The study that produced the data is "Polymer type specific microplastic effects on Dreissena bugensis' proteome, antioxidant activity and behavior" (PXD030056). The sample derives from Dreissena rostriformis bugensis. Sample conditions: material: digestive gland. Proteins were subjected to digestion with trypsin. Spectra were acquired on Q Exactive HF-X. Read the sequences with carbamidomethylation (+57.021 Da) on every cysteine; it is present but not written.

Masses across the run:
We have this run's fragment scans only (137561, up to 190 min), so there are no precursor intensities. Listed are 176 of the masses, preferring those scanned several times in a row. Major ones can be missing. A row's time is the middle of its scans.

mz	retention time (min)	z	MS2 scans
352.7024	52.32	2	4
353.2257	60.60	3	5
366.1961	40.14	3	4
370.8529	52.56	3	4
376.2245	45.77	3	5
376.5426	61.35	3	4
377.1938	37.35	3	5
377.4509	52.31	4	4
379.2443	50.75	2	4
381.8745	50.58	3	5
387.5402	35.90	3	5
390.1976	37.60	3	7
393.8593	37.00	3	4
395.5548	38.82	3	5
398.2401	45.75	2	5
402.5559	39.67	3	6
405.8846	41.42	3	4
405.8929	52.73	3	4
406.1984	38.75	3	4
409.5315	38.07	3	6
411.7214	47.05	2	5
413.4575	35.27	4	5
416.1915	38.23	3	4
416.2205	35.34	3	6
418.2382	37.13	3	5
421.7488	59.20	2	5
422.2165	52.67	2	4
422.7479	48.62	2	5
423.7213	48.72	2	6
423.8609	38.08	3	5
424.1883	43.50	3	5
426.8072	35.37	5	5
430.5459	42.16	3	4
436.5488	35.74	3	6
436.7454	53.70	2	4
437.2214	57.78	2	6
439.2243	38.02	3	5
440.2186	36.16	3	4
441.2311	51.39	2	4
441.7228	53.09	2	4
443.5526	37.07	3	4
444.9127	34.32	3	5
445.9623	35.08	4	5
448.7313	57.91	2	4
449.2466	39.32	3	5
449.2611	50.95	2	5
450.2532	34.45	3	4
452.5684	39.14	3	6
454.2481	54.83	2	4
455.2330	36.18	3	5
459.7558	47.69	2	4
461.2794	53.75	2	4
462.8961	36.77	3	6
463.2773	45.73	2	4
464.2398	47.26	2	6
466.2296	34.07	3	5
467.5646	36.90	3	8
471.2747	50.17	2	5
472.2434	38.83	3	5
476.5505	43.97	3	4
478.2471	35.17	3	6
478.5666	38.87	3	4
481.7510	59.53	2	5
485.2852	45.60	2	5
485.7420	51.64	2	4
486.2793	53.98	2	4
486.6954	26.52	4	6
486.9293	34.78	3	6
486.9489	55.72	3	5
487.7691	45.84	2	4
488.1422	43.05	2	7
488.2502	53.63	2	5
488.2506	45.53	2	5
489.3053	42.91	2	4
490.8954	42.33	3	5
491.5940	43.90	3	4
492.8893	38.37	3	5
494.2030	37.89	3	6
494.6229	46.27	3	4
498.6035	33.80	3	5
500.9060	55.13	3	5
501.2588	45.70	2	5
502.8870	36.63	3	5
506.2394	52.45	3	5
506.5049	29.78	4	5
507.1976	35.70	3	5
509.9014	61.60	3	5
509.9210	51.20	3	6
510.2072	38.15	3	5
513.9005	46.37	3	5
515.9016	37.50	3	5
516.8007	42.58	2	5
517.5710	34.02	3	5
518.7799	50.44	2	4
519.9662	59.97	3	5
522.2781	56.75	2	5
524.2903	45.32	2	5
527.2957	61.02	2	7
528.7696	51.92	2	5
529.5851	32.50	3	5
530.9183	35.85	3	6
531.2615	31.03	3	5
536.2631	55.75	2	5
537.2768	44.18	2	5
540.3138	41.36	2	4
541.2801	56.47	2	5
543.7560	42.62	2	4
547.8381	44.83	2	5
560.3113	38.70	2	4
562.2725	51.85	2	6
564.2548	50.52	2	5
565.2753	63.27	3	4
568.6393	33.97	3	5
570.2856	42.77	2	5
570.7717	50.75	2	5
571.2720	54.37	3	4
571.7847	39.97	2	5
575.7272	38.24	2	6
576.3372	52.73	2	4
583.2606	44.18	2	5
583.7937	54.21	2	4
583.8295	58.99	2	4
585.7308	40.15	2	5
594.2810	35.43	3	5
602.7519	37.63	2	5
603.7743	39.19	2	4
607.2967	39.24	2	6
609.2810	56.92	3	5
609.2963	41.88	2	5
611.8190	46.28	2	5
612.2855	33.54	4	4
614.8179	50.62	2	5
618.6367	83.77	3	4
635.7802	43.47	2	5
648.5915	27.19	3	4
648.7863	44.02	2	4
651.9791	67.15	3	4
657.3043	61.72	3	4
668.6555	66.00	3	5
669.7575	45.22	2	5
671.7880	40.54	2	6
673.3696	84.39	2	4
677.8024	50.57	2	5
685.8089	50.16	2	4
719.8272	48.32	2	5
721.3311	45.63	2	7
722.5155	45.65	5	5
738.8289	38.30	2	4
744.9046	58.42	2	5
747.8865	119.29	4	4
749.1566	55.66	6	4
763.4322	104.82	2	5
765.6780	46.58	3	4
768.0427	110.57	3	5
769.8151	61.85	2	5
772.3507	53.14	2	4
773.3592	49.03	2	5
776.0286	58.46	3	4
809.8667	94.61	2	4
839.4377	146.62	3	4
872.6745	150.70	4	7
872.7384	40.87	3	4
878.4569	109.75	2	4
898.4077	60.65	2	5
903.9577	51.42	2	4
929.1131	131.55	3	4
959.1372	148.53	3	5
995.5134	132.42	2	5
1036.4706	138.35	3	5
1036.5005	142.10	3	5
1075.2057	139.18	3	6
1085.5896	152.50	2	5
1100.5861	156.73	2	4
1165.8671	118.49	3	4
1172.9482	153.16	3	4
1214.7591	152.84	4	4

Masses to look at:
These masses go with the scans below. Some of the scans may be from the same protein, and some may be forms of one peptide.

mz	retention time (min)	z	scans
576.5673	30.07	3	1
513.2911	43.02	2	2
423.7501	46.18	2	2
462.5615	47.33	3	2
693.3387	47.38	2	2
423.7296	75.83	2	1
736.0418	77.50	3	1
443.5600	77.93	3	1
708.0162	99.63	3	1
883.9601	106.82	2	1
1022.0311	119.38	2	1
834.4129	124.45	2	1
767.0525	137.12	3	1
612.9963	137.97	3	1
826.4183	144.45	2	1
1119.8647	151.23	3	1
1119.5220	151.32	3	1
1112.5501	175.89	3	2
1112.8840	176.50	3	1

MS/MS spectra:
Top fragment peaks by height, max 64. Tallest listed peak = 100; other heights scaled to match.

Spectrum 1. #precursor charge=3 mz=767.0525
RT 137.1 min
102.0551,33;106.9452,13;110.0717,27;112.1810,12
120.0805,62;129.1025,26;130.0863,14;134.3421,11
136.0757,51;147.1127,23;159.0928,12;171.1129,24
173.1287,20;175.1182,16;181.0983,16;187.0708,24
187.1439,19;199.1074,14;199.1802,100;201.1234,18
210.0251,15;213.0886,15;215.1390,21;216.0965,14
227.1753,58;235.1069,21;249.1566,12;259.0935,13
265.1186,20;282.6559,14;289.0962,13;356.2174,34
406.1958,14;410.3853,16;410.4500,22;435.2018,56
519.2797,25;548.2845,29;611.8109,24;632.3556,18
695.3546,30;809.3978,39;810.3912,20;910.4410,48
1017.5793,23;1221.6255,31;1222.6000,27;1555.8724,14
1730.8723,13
Interpretation: IIEYIGEEEPTLTNFICQK via the M+2 peak (confident)
Source protein: RNA-binding protein 25 (DPMN_088701, A0A9D4KV12, Dreissena polymorpha)
Fragment annotation:
ion	m/z
imm E	102.0551
imm F	120.0805
y1-H2O	129.1025
y1-NH3	130.0863
imm Y	136.0757
y1	147.1127
int. IG	171.1129
int. PT-H2O	181.0983
int. GE	187.0708
int. TL-CO	187.1439
int. PT	199.1074
a2	199.1802
int. TL	215.1390
int. TN	216.0965
b2	227.1753
int. EE	259.0935
int. CQ	289.0962
b3	356.2174
int. IEY	406.1958
y3	435.2018
b4	519.2797
y4	548.2845
y5	695.3546
y6	809.3978
y7	910.4410
y10	1221.6255

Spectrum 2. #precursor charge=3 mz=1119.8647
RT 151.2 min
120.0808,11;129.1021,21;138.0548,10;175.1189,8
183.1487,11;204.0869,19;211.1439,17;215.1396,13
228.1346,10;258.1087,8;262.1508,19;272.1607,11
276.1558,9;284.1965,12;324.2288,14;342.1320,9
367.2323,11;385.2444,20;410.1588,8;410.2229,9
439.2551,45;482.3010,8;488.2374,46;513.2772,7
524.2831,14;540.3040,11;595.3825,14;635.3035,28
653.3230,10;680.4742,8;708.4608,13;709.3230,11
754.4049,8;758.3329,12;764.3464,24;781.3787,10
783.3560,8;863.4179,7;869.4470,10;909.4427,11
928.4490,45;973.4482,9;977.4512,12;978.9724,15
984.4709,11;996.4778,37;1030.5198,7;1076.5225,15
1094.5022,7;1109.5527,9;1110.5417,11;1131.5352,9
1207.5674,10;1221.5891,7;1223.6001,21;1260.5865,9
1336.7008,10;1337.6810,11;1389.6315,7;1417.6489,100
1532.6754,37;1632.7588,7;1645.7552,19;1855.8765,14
Interpretation: NRLEQLDDFEEGSVQEMLNLSQQEYVSR via the M+1 peak (confident)
Source protein: VPS35 endosomal protein-sorting factor-like (DPMN_026364, A0A9D4LT28, Dreissena polymorpha)
Fragment annotation:
ion	m/z
imm F	120.0808
y1	175.1189
y2	262.1508
b4	513.2772
y4	524.2831
y5-H2O	635.3035
y5	653.3230
b13-H2O^2	758.3329
y6-NH3	764.3464
y6	781.3787
b7	869.4470
y7	909.4427
b8	984.4709
y8	996.4778
y9	1109.5527
b9	1131.5352
y10	1223.6001
b10	1260.5865
y11	1336.7008
b11	1389.6315
b14	1632.7588

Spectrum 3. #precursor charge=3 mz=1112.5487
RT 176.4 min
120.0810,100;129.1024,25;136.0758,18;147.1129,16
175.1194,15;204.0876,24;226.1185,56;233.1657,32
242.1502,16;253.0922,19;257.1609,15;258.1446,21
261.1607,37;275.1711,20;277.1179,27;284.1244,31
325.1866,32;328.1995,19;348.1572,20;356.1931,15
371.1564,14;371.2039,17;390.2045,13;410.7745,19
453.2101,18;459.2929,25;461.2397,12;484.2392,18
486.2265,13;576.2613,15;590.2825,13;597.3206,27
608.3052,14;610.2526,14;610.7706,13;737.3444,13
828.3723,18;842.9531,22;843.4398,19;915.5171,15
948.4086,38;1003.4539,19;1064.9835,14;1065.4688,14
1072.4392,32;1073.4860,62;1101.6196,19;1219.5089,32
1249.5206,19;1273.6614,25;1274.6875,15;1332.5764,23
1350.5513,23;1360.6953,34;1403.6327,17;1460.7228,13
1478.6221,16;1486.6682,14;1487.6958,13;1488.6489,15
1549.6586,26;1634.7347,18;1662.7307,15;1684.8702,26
Interpretation: DHLSPMFEDFLATFPQVSGDSVQNTLAIQK (confident)
Source protein: VPS35 endosomal protein-sorting factor-like (DPMN_026364, A0A9D4LT28, Dreissena polymorpha)
Fragment annotation:
ion	m/z
imm F	120.0810
y1-H2O	129.1024
y1	147.1129
b2	253.0922
y2-H2O	257.1609
y2-NH3	258.1446
y2	275.1711
int. PQV	325.1866
b4	453.2101
y4	459.2929
b10^2	610.2526
b7	828.3723
y16^2	842.9531
y8	915.5171
b9	1072.4392
y10	1101.6196
b10	1219.5089
y12	1273.6614
b11	1332.5764
y13	1360.6953
b12	1403.6327
b13-H2O	1486.6682
y16	1684.8702

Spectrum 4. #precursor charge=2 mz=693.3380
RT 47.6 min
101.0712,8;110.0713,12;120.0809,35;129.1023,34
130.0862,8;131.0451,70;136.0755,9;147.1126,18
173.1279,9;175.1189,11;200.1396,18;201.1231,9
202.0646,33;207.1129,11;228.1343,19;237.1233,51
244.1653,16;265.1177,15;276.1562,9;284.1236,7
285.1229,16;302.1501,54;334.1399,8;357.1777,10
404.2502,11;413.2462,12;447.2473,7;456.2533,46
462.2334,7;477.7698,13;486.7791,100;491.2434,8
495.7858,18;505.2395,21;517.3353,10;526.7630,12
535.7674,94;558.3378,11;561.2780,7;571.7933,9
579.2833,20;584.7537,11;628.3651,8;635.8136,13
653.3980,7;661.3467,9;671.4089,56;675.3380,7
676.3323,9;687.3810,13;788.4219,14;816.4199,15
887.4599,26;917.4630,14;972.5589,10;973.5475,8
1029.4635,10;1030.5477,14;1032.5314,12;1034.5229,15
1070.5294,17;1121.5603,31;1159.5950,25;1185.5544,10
Interpretation: TYSFAEEGSK(me)PR (leaning) / TYSFAEE(me)GSKPR (doubtful)
The fragments leave the site open.
Source protein: VPS35 endosomal protein-sorting factor-like (DPMN_026364, A0A9D4LT28, Dreissena polymorpha)
Fragment annotation for the first candidate:
ion	m/z
imm F	120.0809
imm Y	136.0755
y1	175.1189
a2	237.1233
b2	265.1177
b3-H2O	334.1399
y5	558.3378
y10^2	561.2780
y6	687.3810
y7	816.4199
y8	887.4599
y9	1034.5229
y10	1121.5603

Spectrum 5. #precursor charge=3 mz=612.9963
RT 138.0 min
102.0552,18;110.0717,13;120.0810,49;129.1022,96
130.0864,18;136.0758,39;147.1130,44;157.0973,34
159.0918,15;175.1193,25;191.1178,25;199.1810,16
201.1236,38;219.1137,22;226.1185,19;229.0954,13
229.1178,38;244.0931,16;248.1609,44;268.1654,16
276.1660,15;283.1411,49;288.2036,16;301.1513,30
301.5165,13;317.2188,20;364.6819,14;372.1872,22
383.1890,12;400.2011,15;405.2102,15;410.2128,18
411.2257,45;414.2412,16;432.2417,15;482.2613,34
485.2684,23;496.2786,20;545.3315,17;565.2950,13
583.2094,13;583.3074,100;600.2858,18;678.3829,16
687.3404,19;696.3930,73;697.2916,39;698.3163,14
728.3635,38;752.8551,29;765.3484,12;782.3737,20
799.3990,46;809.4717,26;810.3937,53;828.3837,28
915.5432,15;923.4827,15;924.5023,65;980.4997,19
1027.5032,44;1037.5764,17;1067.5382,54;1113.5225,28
Interpretation: unknown

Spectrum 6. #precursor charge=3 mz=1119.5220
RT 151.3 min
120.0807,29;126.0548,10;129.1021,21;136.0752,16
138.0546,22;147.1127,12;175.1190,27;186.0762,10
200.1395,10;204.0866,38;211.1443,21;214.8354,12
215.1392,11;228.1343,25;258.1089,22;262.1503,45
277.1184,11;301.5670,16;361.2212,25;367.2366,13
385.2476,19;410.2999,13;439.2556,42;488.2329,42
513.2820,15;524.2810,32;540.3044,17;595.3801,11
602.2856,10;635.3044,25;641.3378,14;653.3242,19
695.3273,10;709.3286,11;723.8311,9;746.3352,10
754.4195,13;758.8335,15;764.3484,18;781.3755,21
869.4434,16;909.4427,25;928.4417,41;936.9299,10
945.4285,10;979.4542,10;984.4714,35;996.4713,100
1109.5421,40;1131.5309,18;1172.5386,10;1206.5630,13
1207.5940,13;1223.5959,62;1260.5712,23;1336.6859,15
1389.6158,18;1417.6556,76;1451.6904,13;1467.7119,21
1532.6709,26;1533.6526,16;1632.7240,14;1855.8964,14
Interpretation: NRLEQLDDFEEGSVQEMLNLSQQEYVSR (confident)
Source protein: VPS35 endosomal protein-sorting factor-like (DPMN_026364, A0A9D4LT28, Dreissena polymorpha)
Fragment annotation:
ion	m/z
imm F	120.0807
imm Y	136.0752
y1	175.1190
int. VQ-CO	200.1395
int. VQ	228.1343
int. EQ	258.1089
y2	262.1503
int. FE	277.1184
y3	361.2212
b4	513.2820
y4	524.2810
y5-H2O	635.3044
b5	641.3378
y5	653.3242
b11^2	695.3273
b12^2	723.8311
b6	754.4195
b13-NH3^2	758.8335
y6-NH3	764.3484
y6	781.3755
b7	869.4434
y7	909.4427
b16-NH3^2	936.9299
b16^2	945.4285
y8-NH3	979.4542
b8	984.4714
y8	996.4713
y9	1109.5421
b9	1131.5309
b20-NH3^2	1172.5386
y10-NH3	1206.5630
y10	1223.5959
b10	1260.5712
y11	1336.6859
b11	1389.6158
y12	1467.7119
b13	1533.6526
b14	1632.7240

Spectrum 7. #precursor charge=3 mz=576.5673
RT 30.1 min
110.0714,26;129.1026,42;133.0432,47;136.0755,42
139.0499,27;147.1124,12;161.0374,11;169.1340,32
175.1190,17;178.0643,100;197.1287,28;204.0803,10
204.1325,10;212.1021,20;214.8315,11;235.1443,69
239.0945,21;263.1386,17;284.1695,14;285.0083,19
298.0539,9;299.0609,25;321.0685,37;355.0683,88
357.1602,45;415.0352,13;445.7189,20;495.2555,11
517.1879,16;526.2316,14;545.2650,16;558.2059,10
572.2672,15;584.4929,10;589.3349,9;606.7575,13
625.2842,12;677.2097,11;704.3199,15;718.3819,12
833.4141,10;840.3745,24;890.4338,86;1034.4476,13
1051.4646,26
Interpretation: CCPVCPNGPNCQHK (confident)
Source protein: VWFC domain-containing protein (DPMN_108662, A0A9D4K967, Dreissena polymorpha)
Fragment annotation:
ion	m/z
imm H	110.0714
y1-H2O	129.1026
a1	133.0432
y1	147.1124
y2	284.1695
b2	321.0685
int. CPV	357.1602
b4	517.1879
y9^2	526.2316
y4	572.2672
b5	677.2097
y12^2	704.3199
y7	840.3745
y9-NH3	1034.4476
y9	1051.4646

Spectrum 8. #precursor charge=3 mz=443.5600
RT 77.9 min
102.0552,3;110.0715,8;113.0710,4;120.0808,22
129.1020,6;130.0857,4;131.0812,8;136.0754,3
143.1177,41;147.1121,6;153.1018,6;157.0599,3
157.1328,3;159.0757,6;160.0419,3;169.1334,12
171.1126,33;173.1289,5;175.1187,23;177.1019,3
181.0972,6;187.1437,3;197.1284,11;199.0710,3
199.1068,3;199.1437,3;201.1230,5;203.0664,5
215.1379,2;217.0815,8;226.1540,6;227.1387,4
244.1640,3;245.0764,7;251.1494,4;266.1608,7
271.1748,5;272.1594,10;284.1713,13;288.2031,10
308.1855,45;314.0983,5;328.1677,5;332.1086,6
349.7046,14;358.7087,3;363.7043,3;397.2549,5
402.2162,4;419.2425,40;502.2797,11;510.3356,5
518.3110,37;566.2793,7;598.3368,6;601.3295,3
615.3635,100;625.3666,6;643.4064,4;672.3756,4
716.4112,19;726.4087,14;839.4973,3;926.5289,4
Interpretation: ASDESLTDILHK (fairly confident)
Source protein: VPS35 endosomal protein-sorting factor-like (DPMN_026364, A0A9D4LT28, Dreissena polymorpha)
Fragment annotation:
ion	m/z
imm E	102.0552
imm H	110.0715
y1-H2O	129.1020
y1-NH3	130.0857
a2	131.0812
y1	147.1121
b2	159.0757
y2-H2O	266.1608
y2	284.1713
y6^2	363.7043
y3	397.2549
y4	510.3356
y5	625.3666
y6	726.4087
y7	839.4973
y8	926.5289

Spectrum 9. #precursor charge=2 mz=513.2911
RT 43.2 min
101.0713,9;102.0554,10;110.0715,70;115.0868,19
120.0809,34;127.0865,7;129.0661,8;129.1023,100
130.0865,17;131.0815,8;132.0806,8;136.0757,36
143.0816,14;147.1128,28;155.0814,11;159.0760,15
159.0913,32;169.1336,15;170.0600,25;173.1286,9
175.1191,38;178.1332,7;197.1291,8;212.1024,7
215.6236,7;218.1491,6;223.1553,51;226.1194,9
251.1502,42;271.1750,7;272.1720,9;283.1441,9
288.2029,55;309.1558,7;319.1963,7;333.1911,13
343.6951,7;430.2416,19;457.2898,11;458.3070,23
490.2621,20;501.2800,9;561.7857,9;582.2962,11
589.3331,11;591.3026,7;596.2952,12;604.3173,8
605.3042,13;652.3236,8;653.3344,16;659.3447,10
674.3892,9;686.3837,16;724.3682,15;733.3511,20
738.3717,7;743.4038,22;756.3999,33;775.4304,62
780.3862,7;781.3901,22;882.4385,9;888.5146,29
Interpretation: HLTTDAVIR (confident)
Source protein: Peripheral plasma membrane protein CASK (DPMN_136177, A0A9D4JFA9, Dreissena polymorpha)
Fragment annotation:
ion	m/z
imm H	110.0715
y1	175.1191
a2	223.1553
b2	251.1502
y2-NH3	271.1750
y2	288.2029
y4	458.3070
y6	674.3892
b7	738.3717
y7	775.4304
y8	888.5146

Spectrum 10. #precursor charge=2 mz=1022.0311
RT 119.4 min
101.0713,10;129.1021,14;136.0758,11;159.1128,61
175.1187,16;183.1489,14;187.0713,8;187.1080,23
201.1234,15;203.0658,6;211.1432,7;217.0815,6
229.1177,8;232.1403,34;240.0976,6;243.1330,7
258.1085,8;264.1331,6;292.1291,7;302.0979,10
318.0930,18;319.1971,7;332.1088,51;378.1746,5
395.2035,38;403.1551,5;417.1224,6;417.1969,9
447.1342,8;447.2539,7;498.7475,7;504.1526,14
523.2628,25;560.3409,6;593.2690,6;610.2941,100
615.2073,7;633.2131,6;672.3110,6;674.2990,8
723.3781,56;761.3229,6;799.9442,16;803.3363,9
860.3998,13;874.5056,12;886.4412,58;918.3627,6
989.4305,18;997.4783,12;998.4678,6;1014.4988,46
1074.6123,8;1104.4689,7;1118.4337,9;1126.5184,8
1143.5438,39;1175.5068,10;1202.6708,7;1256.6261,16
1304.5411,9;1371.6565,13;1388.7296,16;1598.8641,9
Interpretation: TDDIPIGEQTVSQVIQTAK (confident)
Source protein: Coatomer subunit zeta (DPMN_074286, A0A9D4BDX8, Dreissena polymorpha)
Fragment annotation:
ion	m/z
imm Q	101.0713
y1-H2O	129.1021
y2-NH3	201.1234
b2	217.0815
y3	319.1971
b3	332.1088
y4	447.2539
y5	560.3409
y15^2	799.9442
y8	874.5056
y10	1074.6123
y11	1202.6708
y13	1388.7296
y15	1598.8641

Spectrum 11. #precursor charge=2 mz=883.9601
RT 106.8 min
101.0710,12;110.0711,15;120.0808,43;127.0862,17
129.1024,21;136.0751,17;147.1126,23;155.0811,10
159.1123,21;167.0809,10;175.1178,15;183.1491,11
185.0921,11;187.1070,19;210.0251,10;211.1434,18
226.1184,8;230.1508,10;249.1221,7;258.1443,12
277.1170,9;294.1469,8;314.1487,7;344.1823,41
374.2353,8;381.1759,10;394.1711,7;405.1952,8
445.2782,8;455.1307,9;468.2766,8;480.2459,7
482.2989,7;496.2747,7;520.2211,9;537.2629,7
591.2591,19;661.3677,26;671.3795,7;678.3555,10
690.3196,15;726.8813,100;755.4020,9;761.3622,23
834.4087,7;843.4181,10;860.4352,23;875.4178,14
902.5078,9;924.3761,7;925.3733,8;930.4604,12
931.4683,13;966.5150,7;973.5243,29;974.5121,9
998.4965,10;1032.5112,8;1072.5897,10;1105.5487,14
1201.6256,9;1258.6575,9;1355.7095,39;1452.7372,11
Interpretation: SVAGPPGEVIVAVADEEK (leaning)
Fragment annotation:
ion	m/z
int. GP-CO	127.0862
y1-H2O	129.1024
y1	147.1126
int. GP	155.0811
a2	159.1123
b2	187.1070
int. AGP	226.1184
a3	230.1508
b3	258.1443
int. PPGE	381.1759
y3	405.1952
int. PPGEV	480.2459
int. PGEVI	496.2747
y4	520.2211
y5	591.2591
y13^2	678.3555
y6	690.3196
y14^2	726.8813
y15^2	755.4020
y7	761.3622
y8-NH3	843.4181
y8	860.4352
y9	973.5243
y10	1072.5897
y11	1201.6256
y12	1258.6575
y13	1355.7095
y14	1452.7372

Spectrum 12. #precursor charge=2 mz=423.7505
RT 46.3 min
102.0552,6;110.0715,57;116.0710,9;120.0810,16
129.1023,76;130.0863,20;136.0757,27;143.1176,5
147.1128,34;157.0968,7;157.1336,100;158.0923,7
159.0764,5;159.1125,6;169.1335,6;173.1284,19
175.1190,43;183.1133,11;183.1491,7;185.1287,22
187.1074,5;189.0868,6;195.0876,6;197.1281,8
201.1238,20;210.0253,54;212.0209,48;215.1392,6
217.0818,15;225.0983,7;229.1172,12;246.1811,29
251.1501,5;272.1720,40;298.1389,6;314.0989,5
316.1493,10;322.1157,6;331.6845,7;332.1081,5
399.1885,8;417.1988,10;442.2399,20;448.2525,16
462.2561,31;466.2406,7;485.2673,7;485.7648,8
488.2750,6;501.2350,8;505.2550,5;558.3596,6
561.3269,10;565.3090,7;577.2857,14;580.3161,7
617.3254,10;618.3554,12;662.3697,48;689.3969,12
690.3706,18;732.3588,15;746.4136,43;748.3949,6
Interpretation: AITVSEVK (fairly confident)
Source protein: VPS35 endosomal protein-sorting factor-like (DPMN_026364, A0A9D4LT28, Dreissena polymorpha)
Fragment annotation:
ion	m/z
imm E	102.0552
y1-H2O	129.1023
y1-NH3	130.0863
y1	147.1128
a2	157.1336
b2	185.1287
y2	246.1811
int. VSE-H2O	298.1389
int. VSE	316.1493
int. TVSE	417.1988
y4	462.2561
y5	561.3269
y6	662.3697
Likely co-fragmented peptide: ALDSHGAGLSSVR, charge 3, m/z 423.89; its peaks: y1 175.1190, y4 448.2525, y6 618.3554, y7 689.3969, y8 746.4136

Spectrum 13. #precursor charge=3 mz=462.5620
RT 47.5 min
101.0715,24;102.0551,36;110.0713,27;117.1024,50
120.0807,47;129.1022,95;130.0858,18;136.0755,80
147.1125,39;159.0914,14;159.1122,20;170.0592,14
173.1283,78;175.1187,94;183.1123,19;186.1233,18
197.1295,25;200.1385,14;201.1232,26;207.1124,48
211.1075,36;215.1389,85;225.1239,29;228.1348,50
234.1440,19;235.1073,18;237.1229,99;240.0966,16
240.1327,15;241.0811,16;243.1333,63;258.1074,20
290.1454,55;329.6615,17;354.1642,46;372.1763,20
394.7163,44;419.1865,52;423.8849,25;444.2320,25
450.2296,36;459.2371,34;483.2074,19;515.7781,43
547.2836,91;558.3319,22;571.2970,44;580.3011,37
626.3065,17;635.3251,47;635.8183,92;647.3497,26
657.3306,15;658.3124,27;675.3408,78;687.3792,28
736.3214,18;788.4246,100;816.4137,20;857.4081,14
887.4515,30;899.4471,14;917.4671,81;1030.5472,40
Interpretation: TYSFAEEGSK(me)PR (doubtful)
Source protein: VPS35 endosomal protein-sorting factor-like (DPMN_026364, A0A9D4LT28, Dreissena polymorpha), if the peptide is right
Fragment annotation:
ion	m/z
imm E	102.0551
imm F	120.0807
imm Y	136.0755
y1	175.1187
a2	237.1229
y8^2	444.2320
y5	558.3319
y6	687.3792
y7	816.4137
y8	887.4515

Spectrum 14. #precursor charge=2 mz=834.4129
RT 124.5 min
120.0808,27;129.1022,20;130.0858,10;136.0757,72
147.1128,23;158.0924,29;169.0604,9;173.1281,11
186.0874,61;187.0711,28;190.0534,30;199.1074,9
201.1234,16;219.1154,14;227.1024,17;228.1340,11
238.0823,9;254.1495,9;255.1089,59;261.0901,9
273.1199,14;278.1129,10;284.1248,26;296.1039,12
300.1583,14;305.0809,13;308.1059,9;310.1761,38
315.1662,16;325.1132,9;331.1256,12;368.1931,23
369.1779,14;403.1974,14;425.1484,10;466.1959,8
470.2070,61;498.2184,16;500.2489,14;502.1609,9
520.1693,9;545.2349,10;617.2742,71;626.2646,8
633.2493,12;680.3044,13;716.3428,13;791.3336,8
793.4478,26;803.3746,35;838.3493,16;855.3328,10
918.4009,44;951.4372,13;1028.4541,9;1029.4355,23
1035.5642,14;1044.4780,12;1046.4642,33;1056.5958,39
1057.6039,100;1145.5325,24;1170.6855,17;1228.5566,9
Interpretation: (ac)-M(ox)DSQILEPSLYSVK (fairly confident)
Source protein: Coatomer subunit zeta (DPMN_074286, A0A9D4BDX8, Dreissena polymorpha)
Fragment annotation:
ion	m/z
y1-H2O	129.1022
y1-NH3	130.0858
imm Y	136.0757
y1	147.1128
b1	190.0534
b2	305.0809
b4-H2O	502.1609
b4	520.1693
b5	633.2493
y7	793.4478
y9	1035.5642

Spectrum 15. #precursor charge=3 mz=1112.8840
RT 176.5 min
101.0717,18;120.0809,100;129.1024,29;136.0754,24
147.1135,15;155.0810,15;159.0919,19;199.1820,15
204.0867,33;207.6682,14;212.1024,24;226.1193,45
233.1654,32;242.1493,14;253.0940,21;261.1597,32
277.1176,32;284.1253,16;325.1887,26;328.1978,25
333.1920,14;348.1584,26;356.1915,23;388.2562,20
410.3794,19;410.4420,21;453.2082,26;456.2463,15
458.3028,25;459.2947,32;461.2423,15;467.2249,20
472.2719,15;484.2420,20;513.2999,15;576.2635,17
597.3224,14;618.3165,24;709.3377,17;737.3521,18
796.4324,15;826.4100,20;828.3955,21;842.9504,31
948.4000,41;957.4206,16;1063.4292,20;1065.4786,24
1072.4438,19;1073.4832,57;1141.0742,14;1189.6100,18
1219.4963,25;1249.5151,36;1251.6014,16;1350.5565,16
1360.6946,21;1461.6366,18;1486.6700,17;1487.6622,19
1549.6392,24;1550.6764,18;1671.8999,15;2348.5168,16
Interpretation: DHLSPMFEDFLATFPQVSGDSVQNTLAIQK via the M+1 peak (fairly confident)
Source protein: VPS35 endosomal protein-sorting factor-like (DPMN_026364, A0A9D4LT28, Dreissena polymorpha)
Fragment annotation:
ion	m/z
imm Q	101.0717
imm F	120.0809
y1-H2O	129.1024
y1	147.1135
b2	253.0940
int. PQV	325.1887
y3	388.2562
b4	453.2082
y4	459.2947
y16^2	842.9504
b8	957.4206
b9	1072.4438
b13-H2O	1486.6700
b13-H2O M+1	1487.6622

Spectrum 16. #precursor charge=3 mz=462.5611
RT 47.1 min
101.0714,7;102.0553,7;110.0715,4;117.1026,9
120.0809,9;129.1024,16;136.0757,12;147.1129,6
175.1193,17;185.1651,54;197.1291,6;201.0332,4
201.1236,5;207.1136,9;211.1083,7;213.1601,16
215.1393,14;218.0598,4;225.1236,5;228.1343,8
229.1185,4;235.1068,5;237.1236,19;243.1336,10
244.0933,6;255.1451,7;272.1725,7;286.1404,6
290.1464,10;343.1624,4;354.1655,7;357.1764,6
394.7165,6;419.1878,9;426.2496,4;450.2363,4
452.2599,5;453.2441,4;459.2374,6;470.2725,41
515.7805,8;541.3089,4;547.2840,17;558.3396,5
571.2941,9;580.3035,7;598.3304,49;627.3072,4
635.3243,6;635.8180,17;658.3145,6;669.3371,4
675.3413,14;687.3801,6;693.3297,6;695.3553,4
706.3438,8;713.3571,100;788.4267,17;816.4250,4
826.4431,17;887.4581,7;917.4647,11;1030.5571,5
Interpretation: TYSFAEEGSK(me)PR (doubtful)
Source protein: VPS35 endosomal protein-sorting factor-like (DPMN_026364, A0A9D4LT28, Dreissena polymorpha), if the peptide is right
Fragment annotation:
ion	m/z
imm E	102.0553
imm F	120.0809
imm Y	136.0757
y1	175.1193
a2	237.1236
y2-NH3	255.1451
y2	272.1725
y5-NH3	541.3089
y5	558.3396
y6	687.3801
y7	816.4250
y8	887.4581

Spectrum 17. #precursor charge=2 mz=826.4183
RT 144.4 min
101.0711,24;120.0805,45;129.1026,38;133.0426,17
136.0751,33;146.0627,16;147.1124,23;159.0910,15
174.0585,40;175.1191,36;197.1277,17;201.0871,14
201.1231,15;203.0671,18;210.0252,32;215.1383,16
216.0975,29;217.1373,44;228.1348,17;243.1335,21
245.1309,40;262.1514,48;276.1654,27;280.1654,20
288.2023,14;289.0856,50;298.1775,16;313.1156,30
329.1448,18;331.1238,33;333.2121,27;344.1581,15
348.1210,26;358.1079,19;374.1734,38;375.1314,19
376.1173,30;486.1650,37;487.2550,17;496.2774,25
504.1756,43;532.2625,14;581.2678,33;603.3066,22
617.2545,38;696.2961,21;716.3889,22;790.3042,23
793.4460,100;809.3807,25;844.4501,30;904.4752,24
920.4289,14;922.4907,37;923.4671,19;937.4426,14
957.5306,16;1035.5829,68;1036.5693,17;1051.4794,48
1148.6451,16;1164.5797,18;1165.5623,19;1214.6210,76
Against scan 14, this peptide measures about 15.99 Da lighter. Recurring here: scan 14's y1, y7 and y9. Shifted by that mass: that scan's b1 to 174.0585, b2 to 289.0856, b4 to 504.1756, b5 to 617.2545.
Interpretation: (ac)-MDSQILEPSLYSVK (confident)
Source protein: Coatomer subunit zeta (DPMN_074286, A0A9D4BDX8, Dreissena polymorpha)
Fragment annotation:
ion	m/z
imm Q	101.0711
y1-H2O	129.1026
imm Y	136.0751
a1	146.0627
y1	147.1124
b1	174.0585
int. PSL-H2O	280.1654
b2	289.0856
int. PSL	298.1775
int. DSQ-H2O	313.1156
int. DSQ	331.1238
y3	333.2121
a3	348.1210
b3-H2O	358.1079
b3	376.1173
b4-H2O	486.1650
y4	496.2774
b4	504.1756
b5	617.2545
y7	793.4460
y8-H2O	904.4752
y8	922.4907
y9	1035.5829
y10	1148.6451

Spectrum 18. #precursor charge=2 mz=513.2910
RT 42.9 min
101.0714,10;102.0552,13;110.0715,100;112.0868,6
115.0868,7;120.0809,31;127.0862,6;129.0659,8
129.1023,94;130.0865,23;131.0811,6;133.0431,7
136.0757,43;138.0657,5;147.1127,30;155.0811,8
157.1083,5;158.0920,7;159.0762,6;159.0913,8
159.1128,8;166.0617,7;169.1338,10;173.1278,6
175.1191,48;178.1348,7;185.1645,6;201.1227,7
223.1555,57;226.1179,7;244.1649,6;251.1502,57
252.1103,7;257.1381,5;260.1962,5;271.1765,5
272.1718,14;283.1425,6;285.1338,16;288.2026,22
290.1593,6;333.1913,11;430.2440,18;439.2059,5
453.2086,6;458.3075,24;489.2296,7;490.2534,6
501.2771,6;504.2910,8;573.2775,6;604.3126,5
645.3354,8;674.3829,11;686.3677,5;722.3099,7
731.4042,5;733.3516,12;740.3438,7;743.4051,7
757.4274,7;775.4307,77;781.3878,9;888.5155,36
The same precursor as scan 9 and at about the same time. Recurring here: scan 9's b2, y1, y2, y4, y6, y7 and y8.
Interpretation: HLTTDAVIR (confident)
Source protein: Peripheral plasma membrane protein CASK (DPMN_136177, A0A9D4JFA9, Dreissena polymorpha)
Fragment annotation:
ion	m/z
imm H	110.0715
imm R-NH3	112.0868
y1-H2O	157.1083
y1-NH3	158.0920
y1	175.1191
a2	223.1555
b2	251.1502
y2-NH3	271.1765
y2	288.2026
y4	458.3075
y6	674.3829
y7-H2O	757.4274
y7	775.4307
y8	888.5155

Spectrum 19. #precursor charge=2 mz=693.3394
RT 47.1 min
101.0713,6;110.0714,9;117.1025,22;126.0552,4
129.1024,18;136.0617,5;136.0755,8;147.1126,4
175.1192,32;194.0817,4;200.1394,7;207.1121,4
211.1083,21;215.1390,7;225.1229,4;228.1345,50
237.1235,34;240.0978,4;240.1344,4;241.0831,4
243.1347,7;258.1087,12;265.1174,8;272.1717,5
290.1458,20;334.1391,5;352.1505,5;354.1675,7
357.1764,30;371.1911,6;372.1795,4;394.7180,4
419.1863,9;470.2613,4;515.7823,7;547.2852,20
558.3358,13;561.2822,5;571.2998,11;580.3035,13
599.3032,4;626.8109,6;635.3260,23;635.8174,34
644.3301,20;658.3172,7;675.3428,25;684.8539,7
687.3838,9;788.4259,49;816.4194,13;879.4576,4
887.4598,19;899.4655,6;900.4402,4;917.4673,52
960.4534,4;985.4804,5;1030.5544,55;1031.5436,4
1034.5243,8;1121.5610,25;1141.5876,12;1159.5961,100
Interpretation: TYSFAEEGSK(me)PR (fairly confident)
Source protein: VPS35 endosomal protein-sorting factor-like (DPMN_026364, A0A9D4LT28, Dreissena polymorpha)
Fragment annotation:
ion	m/z
imm Y	136.0755
y1	175.1192
a2	237.1235
b2	265.1174
y2	272.1717
b3-H2O	334.1391
b3	352.1505
y5	558.3358
y10^2	561.2822
y6	687.3838
y7	816.4194
y8	887.4598
y9	1034.5243
y10	1121.5610

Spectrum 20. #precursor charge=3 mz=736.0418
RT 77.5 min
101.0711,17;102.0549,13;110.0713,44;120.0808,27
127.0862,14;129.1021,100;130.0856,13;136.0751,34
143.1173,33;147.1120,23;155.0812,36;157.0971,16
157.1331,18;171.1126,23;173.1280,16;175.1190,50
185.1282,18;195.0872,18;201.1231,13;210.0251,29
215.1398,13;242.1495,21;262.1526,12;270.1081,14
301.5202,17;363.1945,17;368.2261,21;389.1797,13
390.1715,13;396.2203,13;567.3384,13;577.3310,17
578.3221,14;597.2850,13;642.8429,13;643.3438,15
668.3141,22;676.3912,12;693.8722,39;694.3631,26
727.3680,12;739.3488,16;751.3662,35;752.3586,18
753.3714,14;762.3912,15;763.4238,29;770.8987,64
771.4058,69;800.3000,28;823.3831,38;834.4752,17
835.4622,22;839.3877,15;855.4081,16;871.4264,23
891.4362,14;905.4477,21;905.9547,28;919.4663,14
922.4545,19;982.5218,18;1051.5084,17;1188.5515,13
Interpretation: ALLQAHDVVAHEVYGEEAVR (tentative)
Source protein: Peripheral plasma membrane protein CASK (DPMN_136177, A0A9D4JFA9, Dreissena polymorpha), if the peptide is right
Fragment annotation:
ion	m/z
imm Q	101.0711
imm E	102.0549
imm H	110.0713
imm Y	136.0751
a2	157.1331
y1	175.1190
b2	185.1282
b11^2	578.3221
b12^2	642.8429
b12^2 M+1	643.3438
y7	823.3831
y15^2	855.4081
y8-NH3	905.4477
y8	922.4545
y9	1051.5084
y10	1188.5515

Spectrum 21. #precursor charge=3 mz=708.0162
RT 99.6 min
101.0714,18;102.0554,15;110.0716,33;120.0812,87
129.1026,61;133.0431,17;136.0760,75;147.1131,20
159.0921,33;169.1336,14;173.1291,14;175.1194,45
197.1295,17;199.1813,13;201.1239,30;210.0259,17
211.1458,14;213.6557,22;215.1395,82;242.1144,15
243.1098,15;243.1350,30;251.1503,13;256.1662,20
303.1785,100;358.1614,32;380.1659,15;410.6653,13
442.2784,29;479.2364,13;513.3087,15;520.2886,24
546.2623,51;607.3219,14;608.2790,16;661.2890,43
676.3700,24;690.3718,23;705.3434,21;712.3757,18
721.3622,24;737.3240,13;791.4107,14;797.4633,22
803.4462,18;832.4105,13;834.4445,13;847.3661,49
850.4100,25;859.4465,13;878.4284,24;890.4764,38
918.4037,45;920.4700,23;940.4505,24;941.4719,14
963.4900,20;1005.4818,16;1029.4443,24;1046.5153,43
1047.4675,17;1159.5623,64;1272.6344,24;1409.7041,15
Interpretation: no peptide assigned

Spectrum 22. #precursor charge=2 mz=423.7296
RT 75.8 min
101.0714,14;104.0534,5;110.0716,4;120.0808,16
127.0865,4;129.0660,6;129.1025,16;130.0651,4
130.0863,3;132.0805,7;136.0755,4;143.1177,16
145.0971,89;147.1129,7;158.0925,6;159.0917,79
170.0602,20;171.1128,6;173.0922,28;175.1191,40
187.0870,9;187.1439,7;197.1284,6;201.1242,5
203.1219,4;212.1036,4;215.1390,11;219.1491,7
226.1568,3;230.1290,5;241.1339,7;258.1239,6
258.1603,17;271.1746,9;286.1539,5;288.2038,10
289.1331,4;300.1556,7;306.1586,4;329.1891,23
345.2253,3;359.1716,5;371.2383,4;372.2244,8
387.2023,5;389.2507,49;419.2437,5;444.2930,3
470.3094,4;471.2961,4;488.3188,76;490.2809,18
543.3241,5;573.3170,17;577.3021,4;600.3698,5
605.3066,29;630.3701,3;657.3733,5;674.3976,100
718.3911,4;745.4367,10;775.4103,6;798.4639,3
Interpretation: AGLDAIMR (confident)
Source protein: RNA-binding protein 25 (DPMN_088701, A0A9D4KV12, Dreissena polymorpha)
Fragment annotation:
ion	m/z
a2	101.0714
imm M	104.0534
b2	129.0660
y1-NH3	158.0925
y1	175.1191
y2-NH3	289.1331
y2	306.1586
y3	419.2437
y4	490.2809
y5	605.3066
y6	718.3911
y7	775.4103

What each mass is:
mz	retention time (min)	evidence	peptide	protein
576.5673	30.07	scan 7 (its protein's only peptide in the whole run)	CCPVCPNGPNCQHK	VWFC domain-containing protein (A0A9D4K967) (rests on one peptide)
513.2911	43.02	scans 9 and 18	HLTTDAVIR	Peripheral plasma membrane protein CASK (A0A9D4JFA9)
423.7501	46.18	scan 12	AITVSEVK	VPS35 endosomal protein-sorting factor-like (A0A9D4LT28)
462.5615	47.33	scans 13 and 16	TYSFAEEGSK(me)PR (only a guess)	VPS35 endosomal protein-sorting factor-like (A0A9D4LT28), if the peptide is right
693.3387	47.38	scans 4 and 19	TYSFAEEGSK(me)PR	VPS35 endosomal protein-sorting factor-like (A0A9D4LT28)
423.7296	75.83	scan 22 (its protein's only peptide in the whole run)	AGLDAIMR	RNA-binding protein 25 (A0A9D4KV12) (rests on one peptide)
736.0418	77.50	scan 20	ALLQAHDVVAHEVYGEEAVR (uncertain)	Peripheral plasma membrane protein CASK (A0A9D4JFA9), if the peptide is right
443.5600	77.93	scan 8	ASDESLTDILHK	VPS35 endosomal protein-sorting factor-like (A0A9D4LT28)
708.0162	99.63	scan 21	unassigned	-
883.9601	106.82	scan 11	SVAGPPGEVIVAVADEEK (uncertain)	-
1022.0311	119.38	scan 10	TDDIPIGEQTVSQVIQTAK	Coatomer subunit zeta (A0A9D4BDX8)
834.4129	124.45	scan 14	(ac)-M(ox)DSQILEPSLYSVK	Coatomer subunit zeta (A0A9D4BDX8)
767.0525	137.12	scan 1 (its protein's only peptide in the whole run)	IIEYIGEEEPTLTNFICQK via the M+2 peak	RNA-binding protein 25 (A0A9D4KV12) (rests on one peptide)
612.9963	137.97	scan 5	unassigned	-
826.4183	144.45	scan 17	(ac)-MDSQILEPSLYSVK	Coatomer subunit zeta (A0A9D4BDX8)
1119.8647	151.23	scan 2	NRLEQLDDFEEGSVQEMLNLSQQEYVSR via the M+1 peak	VPS35 endosomal protein-sorting factor-like (A0A9D4LT28)
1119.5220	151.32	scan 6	NRLEQLDDFEEGSVQEMLNLSQQEYVSR	VPS35 endosomal protein-sorting factor-like (A0A9D4LT28)
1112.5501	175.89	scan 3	DHLSPMFEDFLATFPQVSGDSVQNTLAIQK	VPS35 endosomal protein-sorting factor-like (A0A9D4LT28)
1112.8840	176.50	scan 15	DHLSPMFEDFLATFPQVSGDSVQNTLAIQK via the M+1 peak	VPS35 endosomal protein-sorting factor-like (A0A9D4LT28)

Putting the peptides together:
- Scans 1 and 22: 2 peptides of RNA-binding protein 25 (DPMN_088701, A0A9D4KV12, Dreissena polymorpha). These scans cover residues 214-221 and 741-759 of its 805 residues.
- Scans 2, 3, 4, 6, 8, 12, 15 and 19: 5 peptides of VPS35 endosomal protein-sorting factor-like (DPMN_026364, A0A9D4LT28, Dreissena polymorpha). These scans cover residues 34-41, 105-116, 175-202, 373-402 and 427-438 of its 761 residues. Scans 13 and 16 may belong here too.
- Scans 10, 14 and 17: 2 peptides of Coatomer subunit zeta (DPMN_074286, A0A9D4BDX8, Dreissena polymorpha). These scans cover residues 1-14 and 150-168 of its 177 residues.